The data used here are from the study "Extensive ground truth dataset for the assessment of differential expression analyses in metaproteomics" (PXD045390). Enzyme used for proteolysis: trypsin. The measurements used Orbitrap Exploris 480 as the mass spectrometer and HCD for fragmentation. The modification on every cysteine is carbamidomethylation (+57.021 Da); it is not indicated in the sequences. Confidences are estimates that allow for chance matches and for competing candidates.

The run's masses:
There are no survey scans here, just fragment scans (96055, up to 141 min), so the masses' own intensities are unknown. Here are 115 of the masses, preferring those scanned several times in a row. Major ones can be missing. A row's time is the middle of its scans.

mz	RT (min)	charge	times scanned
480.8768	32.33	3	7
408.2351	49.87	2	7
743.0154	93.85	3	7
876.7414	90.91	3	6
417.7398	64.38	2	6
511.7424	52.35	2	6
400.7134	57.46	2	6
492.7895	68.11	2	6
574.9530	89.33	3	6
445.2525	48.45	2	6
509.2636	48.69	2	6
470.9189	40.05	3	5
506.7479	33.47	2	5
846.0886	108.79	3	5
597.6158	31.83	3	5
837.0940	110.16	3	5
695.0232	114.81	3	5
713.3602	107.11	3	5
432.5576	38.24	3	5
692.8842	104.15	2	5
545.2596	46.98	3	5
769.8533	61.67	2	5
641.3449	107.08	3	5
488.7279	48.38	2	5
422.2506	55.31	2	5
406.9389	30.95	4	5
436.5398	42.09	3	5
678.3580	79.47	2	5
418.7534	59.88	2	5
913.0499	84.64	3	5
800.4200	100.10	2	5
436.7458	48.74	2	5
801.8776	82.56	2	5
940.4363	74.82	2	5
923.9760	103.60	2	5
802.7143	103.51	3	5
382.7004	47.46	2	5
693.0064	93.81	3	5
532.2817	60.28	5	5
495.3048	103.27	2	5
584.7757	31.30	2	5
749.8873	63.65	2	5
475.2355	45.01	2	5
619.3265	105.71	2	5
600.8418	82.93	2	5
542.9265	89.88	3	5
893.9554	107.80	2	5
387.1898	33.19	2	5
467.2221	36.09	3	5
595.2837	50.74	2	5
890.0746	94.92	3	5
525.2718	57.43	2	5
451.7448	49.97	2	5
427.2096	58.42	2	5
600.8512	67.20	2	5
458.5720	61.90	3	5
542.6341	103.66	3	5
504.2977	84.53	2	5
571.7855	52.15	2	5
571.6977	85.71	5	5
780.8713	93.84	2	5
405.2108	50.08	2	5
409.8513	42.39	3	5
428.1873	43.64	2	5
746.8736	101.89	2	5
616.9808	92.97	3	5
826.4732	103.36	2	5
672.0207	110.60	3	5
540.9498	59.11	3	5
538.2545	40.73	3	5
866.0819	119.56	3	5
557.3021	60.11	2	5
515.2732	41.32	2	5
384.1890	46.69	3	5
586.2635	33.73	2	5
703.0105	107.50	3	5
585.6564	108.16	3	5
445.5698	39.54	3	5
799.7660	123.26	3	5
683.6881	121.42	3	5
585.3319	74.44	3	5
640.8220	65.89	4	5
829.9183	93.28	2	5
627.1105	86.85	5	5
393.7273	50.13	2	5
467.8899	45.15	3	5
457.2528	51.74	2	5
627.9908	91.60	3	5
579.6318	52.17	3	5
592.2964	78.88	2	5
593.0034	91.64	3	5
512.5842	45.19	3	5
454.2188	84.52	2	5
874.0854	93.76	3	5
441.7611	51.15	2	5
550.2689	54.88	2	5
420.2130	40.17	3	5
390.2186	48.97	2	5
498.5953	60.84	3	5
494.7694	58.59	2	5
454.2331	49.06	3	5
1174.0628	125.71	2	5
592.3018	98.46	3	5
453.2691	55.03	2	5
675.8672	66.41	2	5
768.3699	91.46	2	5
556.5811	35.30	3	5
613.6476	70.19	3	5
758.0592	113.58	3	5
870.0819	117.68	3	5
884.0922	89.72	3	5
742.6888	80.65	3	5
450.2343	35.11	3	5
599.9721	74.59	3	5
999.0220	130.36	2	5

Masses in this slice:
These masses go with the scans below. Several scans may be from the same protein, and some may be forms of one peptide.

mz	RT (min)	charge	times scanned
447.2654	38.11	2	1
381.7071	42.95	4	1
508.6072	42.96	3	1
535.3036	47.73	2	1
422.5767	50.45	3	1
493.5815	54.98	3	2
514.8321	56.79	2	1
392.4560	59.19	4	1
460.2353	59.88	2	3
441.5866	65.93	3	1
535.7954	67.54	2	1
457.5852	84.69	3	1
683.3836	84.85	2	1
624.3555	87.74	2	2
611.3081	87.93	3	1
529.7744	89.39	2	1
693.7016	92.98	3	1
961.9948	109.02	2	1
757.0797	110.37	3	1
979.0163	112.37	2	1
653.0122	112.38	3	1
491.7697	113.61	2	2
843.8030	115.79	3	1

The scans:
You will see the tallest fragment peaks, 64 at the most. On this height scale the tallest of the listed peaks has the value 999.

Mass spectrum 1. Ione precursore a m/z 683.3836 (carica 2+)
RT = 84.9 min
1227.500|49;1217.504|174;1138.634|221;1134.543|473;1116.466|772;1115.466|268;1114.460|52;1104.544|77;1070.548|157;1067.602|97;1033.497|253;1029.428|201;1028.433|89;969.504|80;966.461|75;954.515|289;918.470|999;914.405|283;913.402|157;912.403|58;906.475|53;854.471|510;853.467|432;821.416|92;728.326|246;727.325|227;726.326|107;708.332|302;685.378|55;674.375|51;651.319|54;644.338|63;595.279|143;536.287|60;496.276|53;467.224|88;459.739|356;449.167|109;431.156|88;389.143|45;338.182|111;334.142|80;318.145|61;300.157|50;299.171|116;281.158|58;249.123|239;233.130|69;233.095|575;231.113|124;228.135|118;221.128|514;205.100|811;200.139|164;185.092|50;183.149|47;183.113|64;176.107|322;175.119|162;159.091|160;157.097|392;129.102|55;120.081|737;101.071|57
Rank 1: QVAITPAPQWVR
Confidence: almost certain
Protein: Transcriptional regulatory protein (pRL120453, Q1M411, Rhizobium johnstonii)
What each peak is:
ion	m/z
a1	101.071
imm. W	159.091
y1	175.119
a2	200.139
b2	228.135
b3-H2O	281.158
b3	299.171
b5-NH3	496.276
prec-H2O++	674.375
y5	685.378
y7	853.467
y8	954.515
y9	1067.602
y10	1138.634
Likely co-fragmented peptide: TMTDPLGDM[Oxidation]LTR (2+), giving b2 233.095, b3 334.142, b4 449.167, y4 536.287, y6 708.332, y7 821.416, y8 918.470, y9 1033.497, y10 1134.543

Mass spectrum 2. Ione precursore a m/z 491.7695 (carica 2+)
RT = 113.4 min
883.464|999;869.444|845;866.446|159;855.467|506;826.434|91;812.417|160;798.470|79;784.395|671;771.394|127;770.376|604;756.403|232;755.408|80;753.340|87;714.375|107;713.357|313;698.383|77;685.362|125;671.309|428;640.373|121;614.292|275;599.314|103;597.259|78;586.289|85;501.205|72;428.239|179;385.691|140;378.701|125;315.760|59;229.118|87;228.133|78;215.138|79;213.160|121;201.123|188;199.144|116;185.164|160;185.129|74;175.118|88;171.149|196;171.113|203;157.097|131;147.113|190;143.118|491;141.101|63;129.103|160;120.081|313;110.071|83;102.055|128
Rank 1: not identified

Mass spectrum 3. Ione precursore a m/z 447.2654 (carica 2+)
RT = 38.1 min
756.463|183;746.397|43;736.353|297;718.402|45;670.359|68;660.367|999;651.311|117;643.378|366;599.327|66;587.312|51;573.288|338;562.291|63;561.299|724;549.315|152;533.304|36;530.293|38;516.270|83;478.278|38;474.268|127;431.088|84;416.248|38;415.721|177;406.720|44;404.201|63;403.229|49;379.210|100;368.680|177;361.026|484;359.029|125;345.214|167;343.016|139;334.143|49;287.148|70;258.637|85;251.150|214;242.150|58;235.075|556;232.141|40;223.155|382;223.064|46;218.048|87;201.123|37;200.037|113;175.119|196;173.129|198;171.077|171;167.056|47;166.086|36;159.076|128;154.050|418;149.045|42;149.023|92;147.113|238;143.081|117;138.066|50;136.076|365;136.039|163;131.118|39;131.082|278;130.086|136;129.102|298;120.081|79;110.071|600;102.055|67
Rank 1: HILNAPTK
Confidence: almost certain
Protein: Replication-associated recombination protein A (RL1807, Q1MIA8, Rhizobium johnstonii)
What each peak is:
ion	m/z
imm. H	110.071
y1-H2O	129.102
y1-NH3	130.086
y1	147.113
a2	223.155
b2	251.150
y3	345.214
y4	416.248
b4	478.278
y5	530.293
b5	549.315
y6	643.378
y7	756.463
Likely co-fragmented peptide: SM[Oxidation]VSAVER (2+), giving y1 175.119, b2 235.075, b3 334.143, y3 403.229, y4 474.268, y5 561.299, y6 660.367

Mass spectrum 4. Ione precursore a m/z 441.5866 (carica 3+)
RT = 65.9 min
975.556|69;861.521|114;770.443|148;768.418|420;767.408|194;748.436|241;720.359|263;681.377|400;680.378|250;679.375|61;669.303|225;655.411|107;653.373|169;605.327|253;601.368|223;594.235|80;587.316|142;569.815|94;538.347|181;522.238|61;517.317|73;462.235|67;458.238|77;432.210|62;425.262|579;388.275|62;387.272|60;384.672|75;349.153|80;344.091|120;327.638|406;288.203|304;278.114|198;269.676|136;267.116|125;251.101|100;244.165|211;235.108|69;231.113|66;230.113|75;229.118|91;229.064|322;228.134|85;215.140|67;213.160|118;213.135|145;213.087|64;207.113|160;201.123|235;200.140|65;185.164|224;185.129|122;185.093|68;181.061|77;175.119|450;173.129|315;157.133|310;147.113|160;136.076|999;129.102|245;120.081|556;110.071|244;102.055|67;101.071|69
Rank 1: LAYNLFTQKPK
Confidence: almost certain
Protein: Transcriptional regulatory protein (pRL120453, Q1M411, Rhizobium johnstonii)
What each peak is:
ion	m/z
imm. Q	101.071
imm. F	120.081
y1-H2O	129.102
imm. Y	136.076
y1	147.113
a2	157.133
b2	185.129
y2	244.165
int AYN	349.153
b4	462.235
y9++	569.815
y5	601.368
y10++	605.327
y6	748.436
y7	861.521
y8	975.556

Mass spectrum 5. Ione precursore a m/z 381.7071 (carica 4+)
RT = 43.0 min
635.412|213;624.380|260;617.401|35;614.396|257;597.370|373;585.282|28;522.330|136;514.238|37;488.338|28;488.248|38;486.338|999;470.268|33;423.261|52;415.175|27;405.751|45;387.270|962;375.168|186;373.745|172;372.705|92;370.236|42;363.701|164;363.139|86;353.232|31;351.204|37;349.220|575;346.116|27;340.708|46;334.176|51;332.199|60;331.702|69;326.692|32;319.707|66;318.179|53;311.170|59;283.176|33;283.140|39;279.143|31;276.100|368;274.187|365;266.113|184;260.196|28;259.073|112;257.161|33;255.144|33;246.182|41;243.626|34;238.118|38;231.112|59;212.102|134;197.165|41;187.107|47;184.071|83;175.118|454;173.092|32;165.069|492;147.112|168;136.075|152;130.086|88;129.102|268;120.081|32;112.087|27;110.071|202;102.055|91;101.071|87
Rank 1: YGHGVAEATPPIRR
Confidence: highly likely
Protein: Transcriptional regulatory protein (pRL120453, Q1M411, Rhizobium johnstonii)
What each peak is:
ion	m/z
imm. E	102.055
imm. H	110.071
imm. R-NH3	112.087
imm. Y	136.075
y1	175.118
y5++	319.707
y6++	370.236
y7++	405.751
b4	415.175
y8++	470.268
b5	514.238
b6	585.282

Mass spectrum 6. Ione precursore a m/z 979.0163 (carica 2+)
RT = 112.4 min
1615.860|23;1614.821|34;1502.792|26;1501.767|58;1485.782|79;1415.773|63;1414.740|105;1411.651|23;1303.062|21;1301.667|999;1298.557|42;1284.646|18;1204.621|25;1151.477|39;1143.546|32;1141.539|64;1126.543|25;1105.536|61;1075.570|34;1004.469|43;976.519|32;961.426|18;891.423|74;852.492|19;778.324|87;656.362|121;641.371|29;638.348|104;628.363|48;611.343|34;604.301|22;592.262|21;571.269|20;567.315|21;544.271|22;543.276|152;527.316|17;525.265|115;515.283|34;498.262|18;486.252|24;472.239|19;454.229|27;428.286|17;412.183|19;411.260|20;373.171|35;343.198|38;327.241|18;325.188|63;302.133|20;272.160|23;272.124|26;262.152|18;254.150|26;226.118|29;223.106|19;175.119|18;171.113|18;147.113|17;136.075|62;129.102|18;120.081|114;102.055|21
Rank 1: GLTAEALPVTILGENSESR
Confidence: almost certain
Protein: Maleylacetoacetate isomerase (maiA, Q1MFP9, Rhizobium johnstonii)
What each peak is:
ion	m/z
imm. E	102.055
b2	171.113
y1	175.119
b3-H2O	254.150
y2	262.152
int AEA	272.124
b3	272.160
int TAE	302.133
b4-H2O	325.188
b4	343.198
int TAEA	373.171
int LPVT	411.260
b5-H2O	454.229
b5	472.239
a6	515.283
b6-H2O	525.265
b6	543.276
y10-H2O++	544.271
y5	592.262
a7	628.363
b7-H2O	638.348
b7	656.362
y7	778.324
b9	852.492
y8	891.423
y10	1105.536
y11	1204.621
y12-NH3	1284.646
y12	1301.667
y13	1414.740
y14	1485.782
y15	1614.821

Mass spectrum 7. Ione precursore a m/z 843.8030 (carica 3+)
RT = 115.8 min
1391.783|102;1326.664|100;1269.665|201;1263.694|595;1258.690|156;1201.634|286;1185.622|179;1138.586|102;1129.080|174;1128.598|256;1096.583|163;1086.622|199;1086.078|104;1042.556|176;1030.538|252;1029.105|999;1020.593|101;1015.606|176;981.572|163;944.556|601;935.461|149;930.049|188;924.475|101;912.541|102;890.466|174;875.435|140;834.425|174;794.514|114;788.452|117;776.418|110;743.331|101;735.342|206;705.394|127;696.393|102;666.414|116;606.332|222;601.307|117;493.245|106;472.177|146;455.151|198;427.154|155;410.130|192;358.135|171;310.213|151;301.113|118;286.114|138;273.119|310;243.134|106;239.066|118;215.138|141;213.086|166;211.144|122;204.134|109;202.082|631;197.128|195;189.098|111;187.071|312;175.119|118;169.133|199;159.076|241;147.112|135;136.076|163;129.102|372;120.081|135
Rank 1: DANGNPTGLLLAKPNAGILYSTLSK picked at isotope +1
Confidence: highly likely
Protein: Transcriptional regulatory protein (pRL120453, Q1M411, Rhizobium johnstonii)
What each peak is:
ion	m/z
y1-H2O	129.102
imm. Y	136.076
y1	147.112
a2	159.076
b2	187.071
a3	273.119
int NGN	286.114
b3	301.113
b4	358.135
b5-NH3	455.151
b5	472.177
y13++	696.393
y15++	788.452
y18++	930.049
b10-H2O	935.461
y9	981.572
y20-NH3++	1020.593
y20++	1029.105
y12	1263.694
y13	1391.783

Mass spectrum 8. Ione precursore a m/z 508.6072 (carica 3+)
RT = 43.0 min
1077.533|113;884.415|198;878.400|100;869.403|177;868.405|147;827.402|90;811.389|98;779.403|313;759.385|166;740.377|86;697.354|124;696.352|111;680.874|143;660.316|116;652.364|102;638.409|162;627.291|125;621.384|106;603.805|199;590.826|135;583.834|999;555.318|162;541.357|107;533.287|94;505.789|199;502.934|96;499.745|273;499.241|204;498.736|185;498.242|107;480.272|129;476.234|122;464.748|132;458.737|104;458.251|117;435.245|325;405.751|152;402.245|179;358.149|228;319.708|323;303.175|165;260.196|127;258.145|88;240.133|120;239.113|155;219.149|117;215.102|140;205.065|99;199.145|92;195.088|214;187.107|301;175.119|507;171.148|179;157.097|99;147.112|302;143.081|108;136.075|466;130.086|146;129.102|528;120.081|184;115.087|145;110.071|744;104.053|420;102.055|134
Same neutral mass as scan 5, at another charge and at about the same time. The peaks in common include that scan's y1, y5++ and y7++.
Rank 1: YGHGVAEATPPIRR
Confidence: almost certain
Protein: Transcriptional regulatory protein (pRL120453, Q1M411, Rhizobium johnstonii)
What each peak is:
ion	m/z
imm. E	102.055
imm. H	110.071
imm. Y	136.075
y1	175.119
y5++	319.708
b3	358.149
y7++	405.751
y12+++	435.245
prec-NH3+++	502.934
y9++	505.789
y4	541.357
y10++	555.318
y11++	583.834
y5-NH3	621.384
y5	638.409
y12++	652.364
y13++	680.874

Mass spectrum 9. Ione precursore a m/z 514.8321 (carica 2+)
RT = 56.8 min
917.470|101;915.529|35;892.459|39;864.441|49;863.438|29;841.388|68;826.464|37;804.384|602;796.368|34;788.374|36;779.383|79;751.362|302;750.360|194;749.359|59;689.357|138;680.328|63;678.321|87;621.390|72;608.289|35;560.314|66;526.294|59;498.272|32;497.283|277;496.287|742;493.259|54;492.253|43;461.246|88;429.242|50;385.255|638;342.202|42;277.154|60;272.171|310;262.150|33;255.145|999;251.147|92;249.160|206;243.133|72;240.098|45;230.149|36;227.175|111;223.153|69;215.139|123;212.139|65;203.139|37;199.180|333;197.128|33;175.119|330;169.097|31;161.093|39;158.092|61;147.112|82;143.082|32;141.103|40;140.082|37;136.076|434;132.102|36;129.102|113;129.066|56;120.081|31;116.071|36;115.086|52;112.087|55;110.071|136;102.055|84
Rank 1: none found
Several fragments fit a peptide of similar m/z: LLDEVNATR (2+), giving y1 175.119, b2 227.175, b3 342.202, y4 461.246, y5 560.314, y6 689.357, y7 804.384, y8 917.470

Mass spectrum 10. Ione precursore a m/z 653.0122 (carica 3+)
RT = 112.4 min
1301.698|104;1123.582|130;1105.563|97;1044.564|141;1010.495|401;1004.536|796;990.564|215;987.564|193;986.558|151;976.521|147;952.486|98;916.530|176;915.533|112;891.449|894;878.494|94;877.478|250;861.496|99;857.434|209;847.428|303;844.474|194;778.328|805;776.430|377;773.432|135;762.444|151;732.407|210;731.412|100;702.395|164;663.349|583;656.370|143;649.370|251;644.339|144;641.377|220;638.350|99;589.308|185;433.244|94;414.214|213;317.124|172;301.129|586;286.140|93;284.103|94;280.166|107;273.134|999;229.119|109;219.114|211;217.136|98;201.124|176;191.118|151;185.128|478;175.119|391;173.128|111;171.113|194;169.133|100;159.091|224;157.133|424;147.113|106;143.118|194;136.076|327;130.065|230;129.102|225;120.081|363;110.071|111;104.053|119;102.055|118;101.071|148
The same neutral mass as scan 6, in a different charge state and at about the same time. The peaks in common include that scan's b2, b7, y1 and y7.
Rank 1: GLTAEALPVTILGENSESR
Confidence: highly likely
Protein: Maleylacetoacetate isomerase (maiA, Q1MFP9, Rhizobium johnstonii)
What each peak is:
ion	m/z
imm. E	102.055
a2	143.118
b2	171.113
y1	175.119
b7-H2O	638.350
b7	656.370
y7	778.328
y10	1105.563

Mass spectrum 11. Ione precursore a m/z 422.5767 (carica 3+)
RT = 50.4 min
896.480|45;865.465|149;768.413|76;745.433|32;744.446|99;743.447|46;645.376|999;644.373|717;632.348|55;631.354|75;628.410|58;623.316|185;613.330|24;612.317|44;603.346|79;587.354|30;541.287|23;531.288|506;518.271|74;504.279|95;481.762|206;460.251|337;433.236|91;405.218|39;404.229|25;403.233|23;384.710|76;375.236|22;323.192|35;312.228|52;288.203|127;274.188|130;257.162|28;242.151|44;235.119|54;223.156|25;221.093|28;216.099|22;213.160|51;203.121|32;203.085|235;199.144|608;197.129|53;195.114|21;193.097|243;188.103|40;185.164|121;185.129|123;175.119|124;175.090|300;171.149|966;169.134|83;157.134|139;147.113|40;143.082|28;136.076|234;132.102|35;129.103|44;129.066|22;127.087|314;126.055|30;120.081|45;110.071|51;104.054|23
Rank 1: IAALGGGIATQHR picked at isotope +1
Confidence: about even
Lower-ranked matches: KTKYLTENLR (less likely)
Protein: Transcriptional regulatory protein (pRL120453, Q1M411, Rhizobium johnstonii), if the peptide is right
What each peak is, taking the likeliest candidate:
ion	m/z
imm. H	110.071
a2	157.134
y1	175.119
b2	185.129
y4	541.287
y5	612.317
y9	896.480

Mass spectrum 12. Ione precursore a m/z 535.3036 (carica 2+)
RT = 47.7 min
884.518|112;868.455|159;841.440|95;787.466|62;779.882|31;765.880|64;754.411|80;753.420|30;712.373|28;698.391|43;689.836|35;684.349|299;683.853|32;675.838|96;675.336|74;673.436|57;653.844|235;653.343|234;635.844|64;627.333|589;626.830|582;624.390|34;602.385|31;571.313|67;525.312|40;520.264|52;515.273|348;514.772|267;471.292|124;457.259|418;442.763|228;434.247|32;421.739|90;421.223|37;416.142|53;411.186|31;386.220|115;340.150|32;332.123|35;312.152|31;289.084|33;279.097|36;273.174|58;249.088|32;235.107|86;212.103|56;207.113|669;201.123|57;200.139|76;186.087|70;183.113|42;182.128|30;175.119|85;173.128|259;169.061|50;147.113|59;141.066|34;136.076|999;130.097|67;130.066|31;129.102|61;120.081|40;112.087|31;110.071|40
Rank 1: ANPNATAIAVK
Confidence: highly likely
Protein: Transcriptional regulatory protein (pRL120453, Q1M411, Rhizobium johnstonii)
What each peak is:
ion	m/z
y1-H2O	129.102
y1	147.113
b2-NH3	169.061
b2	186.087
y9-NH3++	434.247
y9++	442.763
y6	602.385
y8	787.466
y9	884.518

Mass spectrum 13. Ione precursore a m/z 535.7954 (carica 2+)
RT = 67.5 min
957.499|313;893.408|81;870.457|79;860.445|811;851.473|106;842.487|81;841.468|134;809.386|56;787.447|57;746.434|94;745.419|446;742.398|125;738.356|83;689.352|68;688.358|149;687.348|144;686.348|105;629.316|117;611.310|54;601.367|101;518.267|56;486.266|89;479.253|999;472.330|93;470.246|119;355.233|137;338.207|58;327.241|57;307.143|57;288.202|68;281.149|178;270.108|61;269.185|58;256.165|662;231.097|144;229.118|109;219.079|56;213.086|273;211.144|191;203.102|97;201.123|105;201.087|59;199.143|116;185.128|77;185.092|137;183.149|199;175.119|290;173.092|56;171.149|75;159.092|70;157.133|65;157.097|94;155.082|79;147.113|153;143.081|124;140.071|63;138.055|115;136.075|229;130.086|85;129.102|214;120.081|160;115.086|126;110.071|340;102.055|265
Rank 1: LPDGSEAIIR
Confidence: almost certain
Protein: Esterase (Beta-lactamase family) (RL1606, Q1MIV9, Rhizobium johnstonii)
What each peak is:
ion	m/z
imm. E	102.055
y1	175.119
a2	183.149
b2	211.144
int PDG	270.108
y2	288.202
y9-H2O++	470.246
y9++	479.253
y5	601.367
y7	745.419
y8	860.445
y9	957.499

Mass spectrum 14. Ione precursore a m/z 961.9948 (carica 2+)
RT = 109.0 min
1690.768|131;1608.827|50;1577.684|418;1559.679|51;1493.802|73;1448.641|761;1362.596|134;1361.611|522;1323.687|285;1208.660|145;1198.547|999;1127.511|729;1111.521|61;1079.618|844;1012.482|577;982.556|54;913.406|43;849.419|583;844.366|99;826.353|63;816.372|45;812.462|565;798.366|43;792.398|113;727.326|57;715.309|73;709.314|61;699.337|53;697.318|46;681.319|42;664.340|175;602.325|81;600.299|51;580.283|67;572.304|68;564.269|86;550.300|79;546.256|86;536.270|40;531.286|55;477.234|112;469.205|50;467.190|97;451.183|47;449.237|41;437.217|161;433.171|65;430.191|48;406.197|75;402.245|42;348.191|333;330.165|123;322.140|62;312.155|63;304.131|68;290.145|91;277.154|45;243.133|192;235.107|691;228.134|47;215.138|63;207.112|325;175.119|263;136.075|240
Rank 1: AGVSDGLDEPGLPLAENLR
Confidence: almost certain
Protein: Esterase (Beta-lactamase family) (RL1606, Q1MIV9, Rhizobium johnstonii)
What each peak is:
ion	m/z
y1	175.119
b3	228.134
y3	402.245
b5	430.191
b6-H2O	469.205
y4	531.286
a7	572.304
b7	600.299
y5	602.325
b8-H2O	697.318
y7	812.462
a9	816.372
b9-H2O	826.353
b9	844.366
y9	982.556
y10	1079.618
b12	1111.521
y11	1208.660
y12	1323.687
y14	1493.802
y15	1608.827
Likely co-fragmented peptide: AYLESYADYGQNLFDR (2+), giving b2 235.107, y2 290.145, b3 348.191, b4 477.234, y4 550.300, b5 564.269, y5 664.340, b6 727.326, y6 792.398, b7 798.366, y7 849.419, y8 1012.482, y9 1127.511, y10 1198.547, y11 1361.611, y12 1448.641, y13 1577.684, y14 1690.768

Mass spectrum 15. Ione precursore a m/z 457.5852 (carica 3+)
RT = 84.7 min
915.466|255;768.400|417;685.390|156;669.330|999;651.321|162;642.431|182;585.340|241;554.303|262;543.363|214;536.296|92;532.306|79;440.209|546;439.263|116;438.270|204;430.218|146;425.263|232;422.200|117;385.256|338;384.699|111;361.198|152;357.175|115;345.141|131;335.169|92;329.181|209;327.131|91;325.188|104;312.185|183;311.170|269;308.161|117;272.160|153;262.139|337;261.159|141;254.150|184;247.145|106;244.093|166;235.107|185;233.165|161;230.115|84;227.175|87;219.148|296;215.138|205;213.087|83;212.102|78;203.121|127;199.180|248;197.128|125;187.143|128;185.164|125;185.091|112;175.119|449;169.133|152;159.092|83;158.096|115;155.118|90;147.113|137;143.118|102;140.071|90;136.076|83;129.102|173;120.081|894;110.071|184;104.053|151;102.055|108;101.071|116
Rank 1: QTLLFVDEIHR
Confidence: almost certain
Protein: Replication-associated recombination protein A (RL1807, Q1MIA8, Rhizobium johnstonii)
What each peak is:
ion	m/z
a1	101.071
imm. E	102.055
imm. H	110.071
imm. F	120.081
y1	175.119
int TL-CO	187.143
int TL-H2O	197.128
int LL-CO	199.180
b2-H2O	212.102
b2-NH3	213.087
int TL	215.138
int FV-CO	219.148
int LL	227.175
b2	230.115
int LF-CO	233.165
int FV	247.145
int LF	261.159
b3-H2O	325.188
y5++	335.169
y6++	384.699
y3	425.263
b4-H2O	438.270
y4-H2O	536.296
y4	554.303
b5-H2O	585.340
y5-H2O	651.321
y5	669.330
b6-NH3	685.390
y6	768.400
y7	915.466

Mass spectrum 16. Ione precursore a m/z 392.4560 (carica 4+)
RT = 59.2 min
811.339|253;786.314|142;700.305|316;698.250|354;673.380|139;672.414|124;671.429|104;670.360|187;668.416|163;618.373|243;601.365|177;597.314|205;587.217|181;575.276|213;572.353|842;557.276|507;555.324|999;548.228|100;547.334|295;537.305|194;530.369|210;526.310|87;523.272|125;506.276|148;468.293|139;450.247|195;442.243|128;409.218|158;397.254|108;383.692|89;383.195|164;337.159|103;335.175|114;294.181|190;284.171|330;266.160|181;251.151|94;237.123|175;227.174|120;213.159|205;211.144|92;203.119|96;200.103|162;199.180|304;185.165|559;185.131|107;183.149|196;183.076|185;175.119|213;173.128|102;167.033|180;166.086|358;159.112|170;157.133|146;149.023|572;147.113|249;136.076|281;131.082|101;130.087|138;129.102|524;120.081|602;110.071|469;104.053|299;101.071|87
Rank 1: AQDGHYNLISALHK
Confidence: almost certain
Protein: Replication-associated recombination protein A (RL1807, Q1MIA8, Rhizobium johnstonii)
What each peak is:
ion	m/z
imm. Q	101.071
imm. H	110.071
y1-H2O	129.102
y1-NH3	130.087
imm. Y	136.076
y1	147.113
b2-NH3	183.076
b2	200.103
y2-H2O	266.160
y2	284.171
y3	397.254
int SALH	409.218
y4	468.293
y5	555.324
y6	668.416
b7	786.314

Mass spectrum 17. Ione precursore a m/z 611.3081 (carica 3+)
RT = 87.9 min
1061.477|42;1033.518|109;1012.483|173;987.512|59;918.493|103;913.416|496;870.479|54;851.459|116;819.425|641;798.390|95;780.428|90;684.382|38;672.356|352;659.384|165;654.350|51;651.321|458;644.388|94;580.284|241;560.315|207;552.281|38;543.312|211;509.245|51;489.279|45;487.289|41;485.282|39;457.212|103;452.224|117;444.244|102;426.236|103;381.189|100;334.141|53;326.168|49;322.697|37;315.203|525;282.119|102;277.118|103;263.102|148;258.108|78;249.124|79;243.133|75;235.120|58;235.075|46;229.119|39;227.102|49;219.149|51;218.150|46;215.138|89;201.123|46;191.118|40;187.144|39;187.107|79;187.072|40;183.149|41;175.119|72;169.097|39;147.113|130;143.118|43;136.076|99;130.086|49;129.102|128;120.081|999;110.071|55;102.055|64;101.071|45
Rank 1: unassigned
Several fragments fit a peptide of similar m/z: SGHVAGAAFDVFEVEPAK (3+), giving y1 147.113, y2 218.150, b3 282.119, y3 315.203, b4 381.189, y4 444.244, b5 452.224, b6 509.245, y5 543.312, b7 580.284, b8 651.321, y6 672.356, b9 798.390, y7 819.425, b10 913.416, y8 918.493, b11 1012.483, y9 1033.518

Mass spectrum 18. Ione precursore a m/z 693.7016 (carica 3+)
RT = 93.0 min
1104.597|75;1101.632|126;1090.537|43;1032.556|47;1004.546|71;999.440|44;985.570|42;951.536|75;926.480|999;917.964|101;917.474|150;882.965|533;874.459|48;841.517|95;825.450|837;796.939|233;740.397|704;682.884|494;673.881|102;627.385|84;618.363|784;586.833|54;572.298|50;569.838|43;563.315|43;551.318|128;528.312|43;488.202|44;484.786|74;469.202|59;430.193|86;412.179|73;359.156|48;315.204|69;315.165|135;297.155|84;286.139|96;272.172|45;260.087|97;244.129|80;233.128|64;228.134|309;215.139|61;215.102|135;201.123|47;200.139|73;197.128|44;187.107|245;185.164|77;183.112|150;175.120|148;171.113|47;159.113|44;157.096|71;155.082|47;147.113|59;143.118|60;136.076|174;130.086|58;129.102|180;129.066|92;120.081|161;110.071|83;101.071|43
Compared with scan 14, this peptide measures about 156.11 Da heavier. The peaks in common include that scan's b3, b5 and y1.
Rank 1: AGVSDGLDEPGLPLAENLRR
Confidence: almost certain
Protein: Esterase (Beta-lactamase family) (RL1606, Q1MIV9, Rhizobium johnstonii)
What each peak is:
ion	m/z
a2	101.071
b2	129.066
int GV-CO	129.102
int GL-CO	143.118
int PG	155.082
int GV	157.096
int VS-CO	159.113
int GL	171.113
y1	175.120
int VS	187.107
a3	200.139
b3	228.134
int GVS	244.129
int SDG	260.087
int DGL	286.139
b4-H2O	297.155
b4	315.165
int GVSD	359.156
b5-H2O	412.179
b5	430.193
b6-H2O	469.202
y8++	484.786
y10++	569.838
y11++	618.363
y12-H2O++	673.881
y12++	682.884
y13++	740.397
y14++	796.939
y15++	825.450
y16-NH3++	874.459
y16++	882.965
y17-H2O++	917.474
y17-NH3++	917.964
y17++	926.480
y8-NH3	951.536

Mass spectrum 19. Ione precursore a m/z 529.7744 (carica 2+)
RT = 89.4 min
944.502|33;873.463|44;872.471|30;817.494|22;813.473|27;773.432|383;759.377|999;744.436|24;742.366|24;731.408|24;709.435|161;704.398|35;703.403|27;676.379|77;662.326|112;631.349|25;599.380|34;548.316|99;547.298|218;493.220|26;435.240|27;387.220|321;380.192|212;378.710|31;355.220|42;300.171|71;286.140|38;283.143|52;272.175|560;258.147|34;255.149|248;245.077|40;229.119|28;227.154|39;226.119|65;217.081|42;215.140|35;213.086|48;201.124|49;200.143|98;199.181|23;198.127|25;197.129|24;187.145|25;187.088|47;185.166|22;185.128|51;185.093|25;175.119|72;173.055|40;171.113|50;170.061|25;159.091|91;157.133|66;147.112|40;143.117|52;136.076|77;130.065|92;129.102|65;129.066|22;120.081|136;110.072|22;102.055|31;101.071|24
Rank 1: WLPDFQPR
Confidence: almost certain
Protein: Esterase (Beta-lactamase family) (RL1606, Q1MIV9, Rhizobium johnstonii)
What each peak is:
ion	m/z
imm. Q	101.071
imm. F	120.081
imm. W	159.091
y1	175.119
int PD-CO	185.093
int PD	213.086
int QP	226.119
y2-NH3	255.149
y2	272.175
b2	300.171
y6++	380.192
y4	547.298
y5	662.326
y6	759.377
y7	872.471
Likely co-fragmented peptide: DGLPQIM[Oxidation]IR (2+), giving b2 173.055, b3 286.140, y3 435.240, y5 676.379, y6 773.432

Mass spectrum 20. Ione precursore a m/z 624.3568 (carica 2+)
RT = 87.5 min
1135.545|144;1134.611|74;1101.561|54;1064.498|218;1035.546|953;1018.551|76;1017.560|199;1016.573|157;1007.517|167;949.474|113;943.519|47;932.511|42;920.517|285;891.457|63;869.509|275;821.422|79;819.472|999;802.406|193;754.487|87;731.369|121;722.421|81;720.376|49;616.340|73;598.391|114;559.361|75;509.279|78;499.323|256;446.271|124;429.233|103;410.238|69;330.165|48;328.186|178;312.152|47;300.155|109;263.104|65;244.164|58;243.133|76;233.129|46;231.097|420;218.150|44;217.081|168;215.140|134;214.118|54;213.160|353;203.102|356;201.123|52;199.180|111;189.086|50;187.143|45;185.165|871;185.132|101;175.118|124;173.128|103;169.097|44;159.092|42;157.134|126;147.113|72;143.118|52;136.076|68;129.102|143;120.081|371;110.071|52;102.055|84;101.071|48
Rank 1: LVDTPYIGTLR
Confidence: almost certain
Protein: Type II toxin-antitoxin system RelE/ParE family toxin (pRL100013, Q1M8B3, Rhizobium johnstonii)
What each peak is:
ion	m/z
imm. Y	136.076
y1	175.118
a2	185.165
int TL-CO	187.143
int DT-CO	189.086
b2	213.160
int TL	215.140
int DT	217.081
b3	328.186
y7++	410.238
b4	429.233
y4	446.271
y5	559.361
y6	722.421
y7	819.472
y8	920.517
y9	1035.546
y10	1134.611

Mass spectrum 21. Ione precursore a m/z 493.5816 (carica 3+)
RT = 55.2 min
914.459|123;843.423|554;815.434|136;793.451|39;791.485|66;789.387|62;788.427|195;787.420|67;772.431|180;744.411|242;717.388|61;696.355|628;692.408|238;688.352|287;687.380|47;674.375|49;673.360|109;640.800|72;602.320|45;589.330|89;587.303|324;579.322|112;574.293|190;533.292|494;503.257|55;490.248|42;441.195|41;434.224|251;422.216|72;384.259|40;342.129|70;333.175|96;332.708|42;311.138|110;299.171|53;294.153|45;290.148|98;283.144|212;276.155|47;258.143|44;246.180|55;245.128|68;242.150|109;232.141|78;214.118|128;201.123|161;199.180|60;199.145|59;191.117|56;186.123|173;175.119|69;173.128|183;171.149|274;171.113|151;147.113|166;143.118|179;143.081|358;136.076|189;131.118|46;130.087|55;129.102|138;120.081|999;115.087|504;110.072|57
Rank 1: VVGGFTEHQFTEK
Confidence: highly likely
Protein: Transcriptional regulatory protein (pRL120453, Q1M411, Rhizobium johnstonii)
What each peak is:
ion	m/z
imm. H	110.072
imm. F	120.081
y1-H2O	129.102
y1-NH3	130.087
y1	147.113
a2	171.149
b2	199.145
y2-H2O	258.143
y2	276.155
y11++	640.800
y6	789.387
Likely co-fragmented peptide: AAFYVTGEK (2+), giving b2 143.081, b3 290.148, y3 333.175, y4 434.224, y5 533.292, y6 696.355, y7 843.423, y8 914.459

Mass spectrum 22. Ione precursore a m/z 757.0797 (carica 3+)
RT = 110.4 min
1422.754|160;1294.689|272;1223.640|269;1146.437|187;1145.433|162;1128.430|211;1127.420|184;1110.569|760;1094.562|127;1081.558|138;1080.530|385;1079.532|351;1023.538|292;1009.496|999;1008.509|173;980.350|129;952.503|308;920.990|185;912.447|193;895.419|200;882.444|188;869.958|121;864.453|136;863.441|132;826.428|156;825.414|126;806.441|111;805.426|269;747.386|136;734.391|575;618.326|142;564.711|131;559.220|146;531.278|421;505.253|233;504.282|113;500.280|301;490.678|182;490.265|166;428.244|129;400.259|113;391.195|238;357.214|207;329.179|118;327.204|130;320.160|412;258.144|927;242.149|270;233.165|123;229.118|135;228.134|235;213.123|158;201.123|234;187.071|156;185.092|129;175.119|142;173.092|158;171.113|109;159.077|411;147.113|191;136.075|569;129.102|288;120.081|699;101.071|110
Rank 1: unknown
Several fragments fit a peptide of similar m/z: TGVVAGVYVQAISAFAPHPNAAK (3+), giving y1 147.113, b2 159.077, b3 258.144, b4 357.214, y5 500.280, y7 734.391, y9 952.503, y10 1023.538, y11 1110.569, y13 1294.689, y14 1422.754

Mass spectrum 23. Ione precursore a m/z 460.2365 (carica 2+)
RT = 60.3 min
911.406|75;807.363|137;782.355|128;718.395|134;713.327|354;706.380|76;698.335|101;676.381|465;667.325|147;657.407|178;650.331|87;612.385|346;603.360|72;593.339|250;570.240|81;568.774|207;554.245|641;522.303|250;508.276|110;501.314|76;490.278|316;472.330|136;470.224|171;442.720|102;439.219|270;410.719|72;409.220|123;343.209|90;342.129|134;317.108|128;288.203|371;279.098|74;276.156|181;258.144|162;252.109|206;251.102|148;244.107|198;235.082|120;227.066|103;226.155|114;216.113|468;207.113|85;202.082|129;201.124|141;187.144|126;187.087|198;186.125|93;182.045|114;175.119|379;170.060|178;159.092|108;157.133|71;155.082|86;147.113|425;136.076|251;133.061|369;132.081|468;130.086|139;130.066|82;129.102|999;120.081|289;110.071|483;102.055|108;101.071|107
Rank 1: SNDLFAPR
Confidence: highly likely
Protein: Replication-associated recombination protein A (RL1807, Q1MIA8, Rhizobium johnstonii)
What each peak is:
ion	m/z
imm. F	120.081
y1	175.119
b2	202.082
b3	317.108
y3	343.209
y4	490.278
y5	603.360
y6	718.395

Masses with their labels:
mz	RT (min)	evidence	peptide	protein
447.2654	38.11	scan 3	HILNAPTK	Replication-associated recombination protein A (Q1MIA8)
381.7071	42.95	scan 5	YGHGVAEATPPIRR	Transcriptional regulatory protein (Q1M411)
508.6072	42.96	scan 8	YGHGVAEATPPIRR	Transcriptional regulatory protein (Q1M411)
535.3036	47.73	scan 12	ANPNATAIAVK	Transcriptional regulatory protein (Q1M411)
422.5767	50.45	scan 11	IAALGGGIATQHR picked at isotope +1 (uncertain)	Transcriptional regulatory protein (Q1M411), if the peptide is right
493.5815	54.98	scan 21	VVGGFTEHQFTEK	Transcriptional regulatory protein (Q1M411)
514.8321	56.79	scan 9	unknown	-
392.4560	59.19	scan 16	AQDGHYNLISALHK	Replication-associated recombination protein A (Q1MIA8)
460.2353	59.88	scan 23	SNDLFAPR	Replication-associated recombination protein A (Q1MIA8)
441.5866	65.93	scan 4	LAYNLFTQKPK	Transcriptional regulatory protein (Q1M411)
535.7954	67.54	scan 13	LPDGSEAIIR	Esterase (Beta-lactamase family) (Q1MIV9)
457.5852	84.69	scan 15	QTLLFVDEIHR	Replication-associated recombination protein A (Q1MIA8)
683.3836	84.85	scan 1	QVAITPAPQWVR	Transcriptional regulatory protein (Q1M411)
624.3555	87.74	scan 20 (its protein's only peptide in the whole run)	LVDTPYIGTLR	Type II toxin-antitoxin system RelE/ParE family toxin (Q1M8B3) (rests on one peptide)
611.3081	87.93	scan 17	unknown	-
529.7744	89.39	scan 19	WLPDFQPR	Esterase (Beta-lactamase family) (Q1MIV9)
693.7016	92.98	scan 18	AGVSDGLDEPGLPLAENLRR	Esterase (Beta-lactamase family) (Q1MIV9)
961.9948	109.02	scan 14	AGVSDGLDEPGLPLAENLR	Esterase (Beta-lactamase family) (Q1MIV9)
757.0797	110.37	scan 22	unknown	-
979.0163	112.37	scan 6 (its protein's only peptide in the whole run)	GLTAEALPVTILGENSESR	maiA (rests on one peptide)
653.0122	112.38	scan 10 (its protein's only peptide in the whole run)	GLTAEALPVTILGENSESR	maiA (rests on one peptide)
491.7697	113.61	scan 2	unknown	-
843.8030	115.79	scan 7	DANGNPTGLLLAKPNAGILYSTLSK picked at isotope +1	Transcriptional regulatory protein (Q1M411)

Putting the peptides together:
- Scans 1, 4, 5, 7, 8, 12 and 21: 6 peptides of Transcriptional regulatory protein (pRL120453, Q1M411, Rhizobium johnstonii). These scans cover residues 18-28, 99-123, 176-200, 258-268 and 409-422 of its 625 residues. Scan 11 may belong here too.
- Scans 3, 15, 16 and 23: 4 peptides of Replication-associated recombination protein A (RL1807, Q1MIA8, Rhizobium johnstonii). These scans cover residues 2-9, 111-121, 246-259 and 366-373 of its 438 residues.
- Scans 13, 14, 18 and 19: 4 peptides of Esterase (Beta-lactamase family) (RL1606, Q1MIV9, Rhizobium johnstonii). These scans cover residues 101-118 and 143-162 of its 388 residues.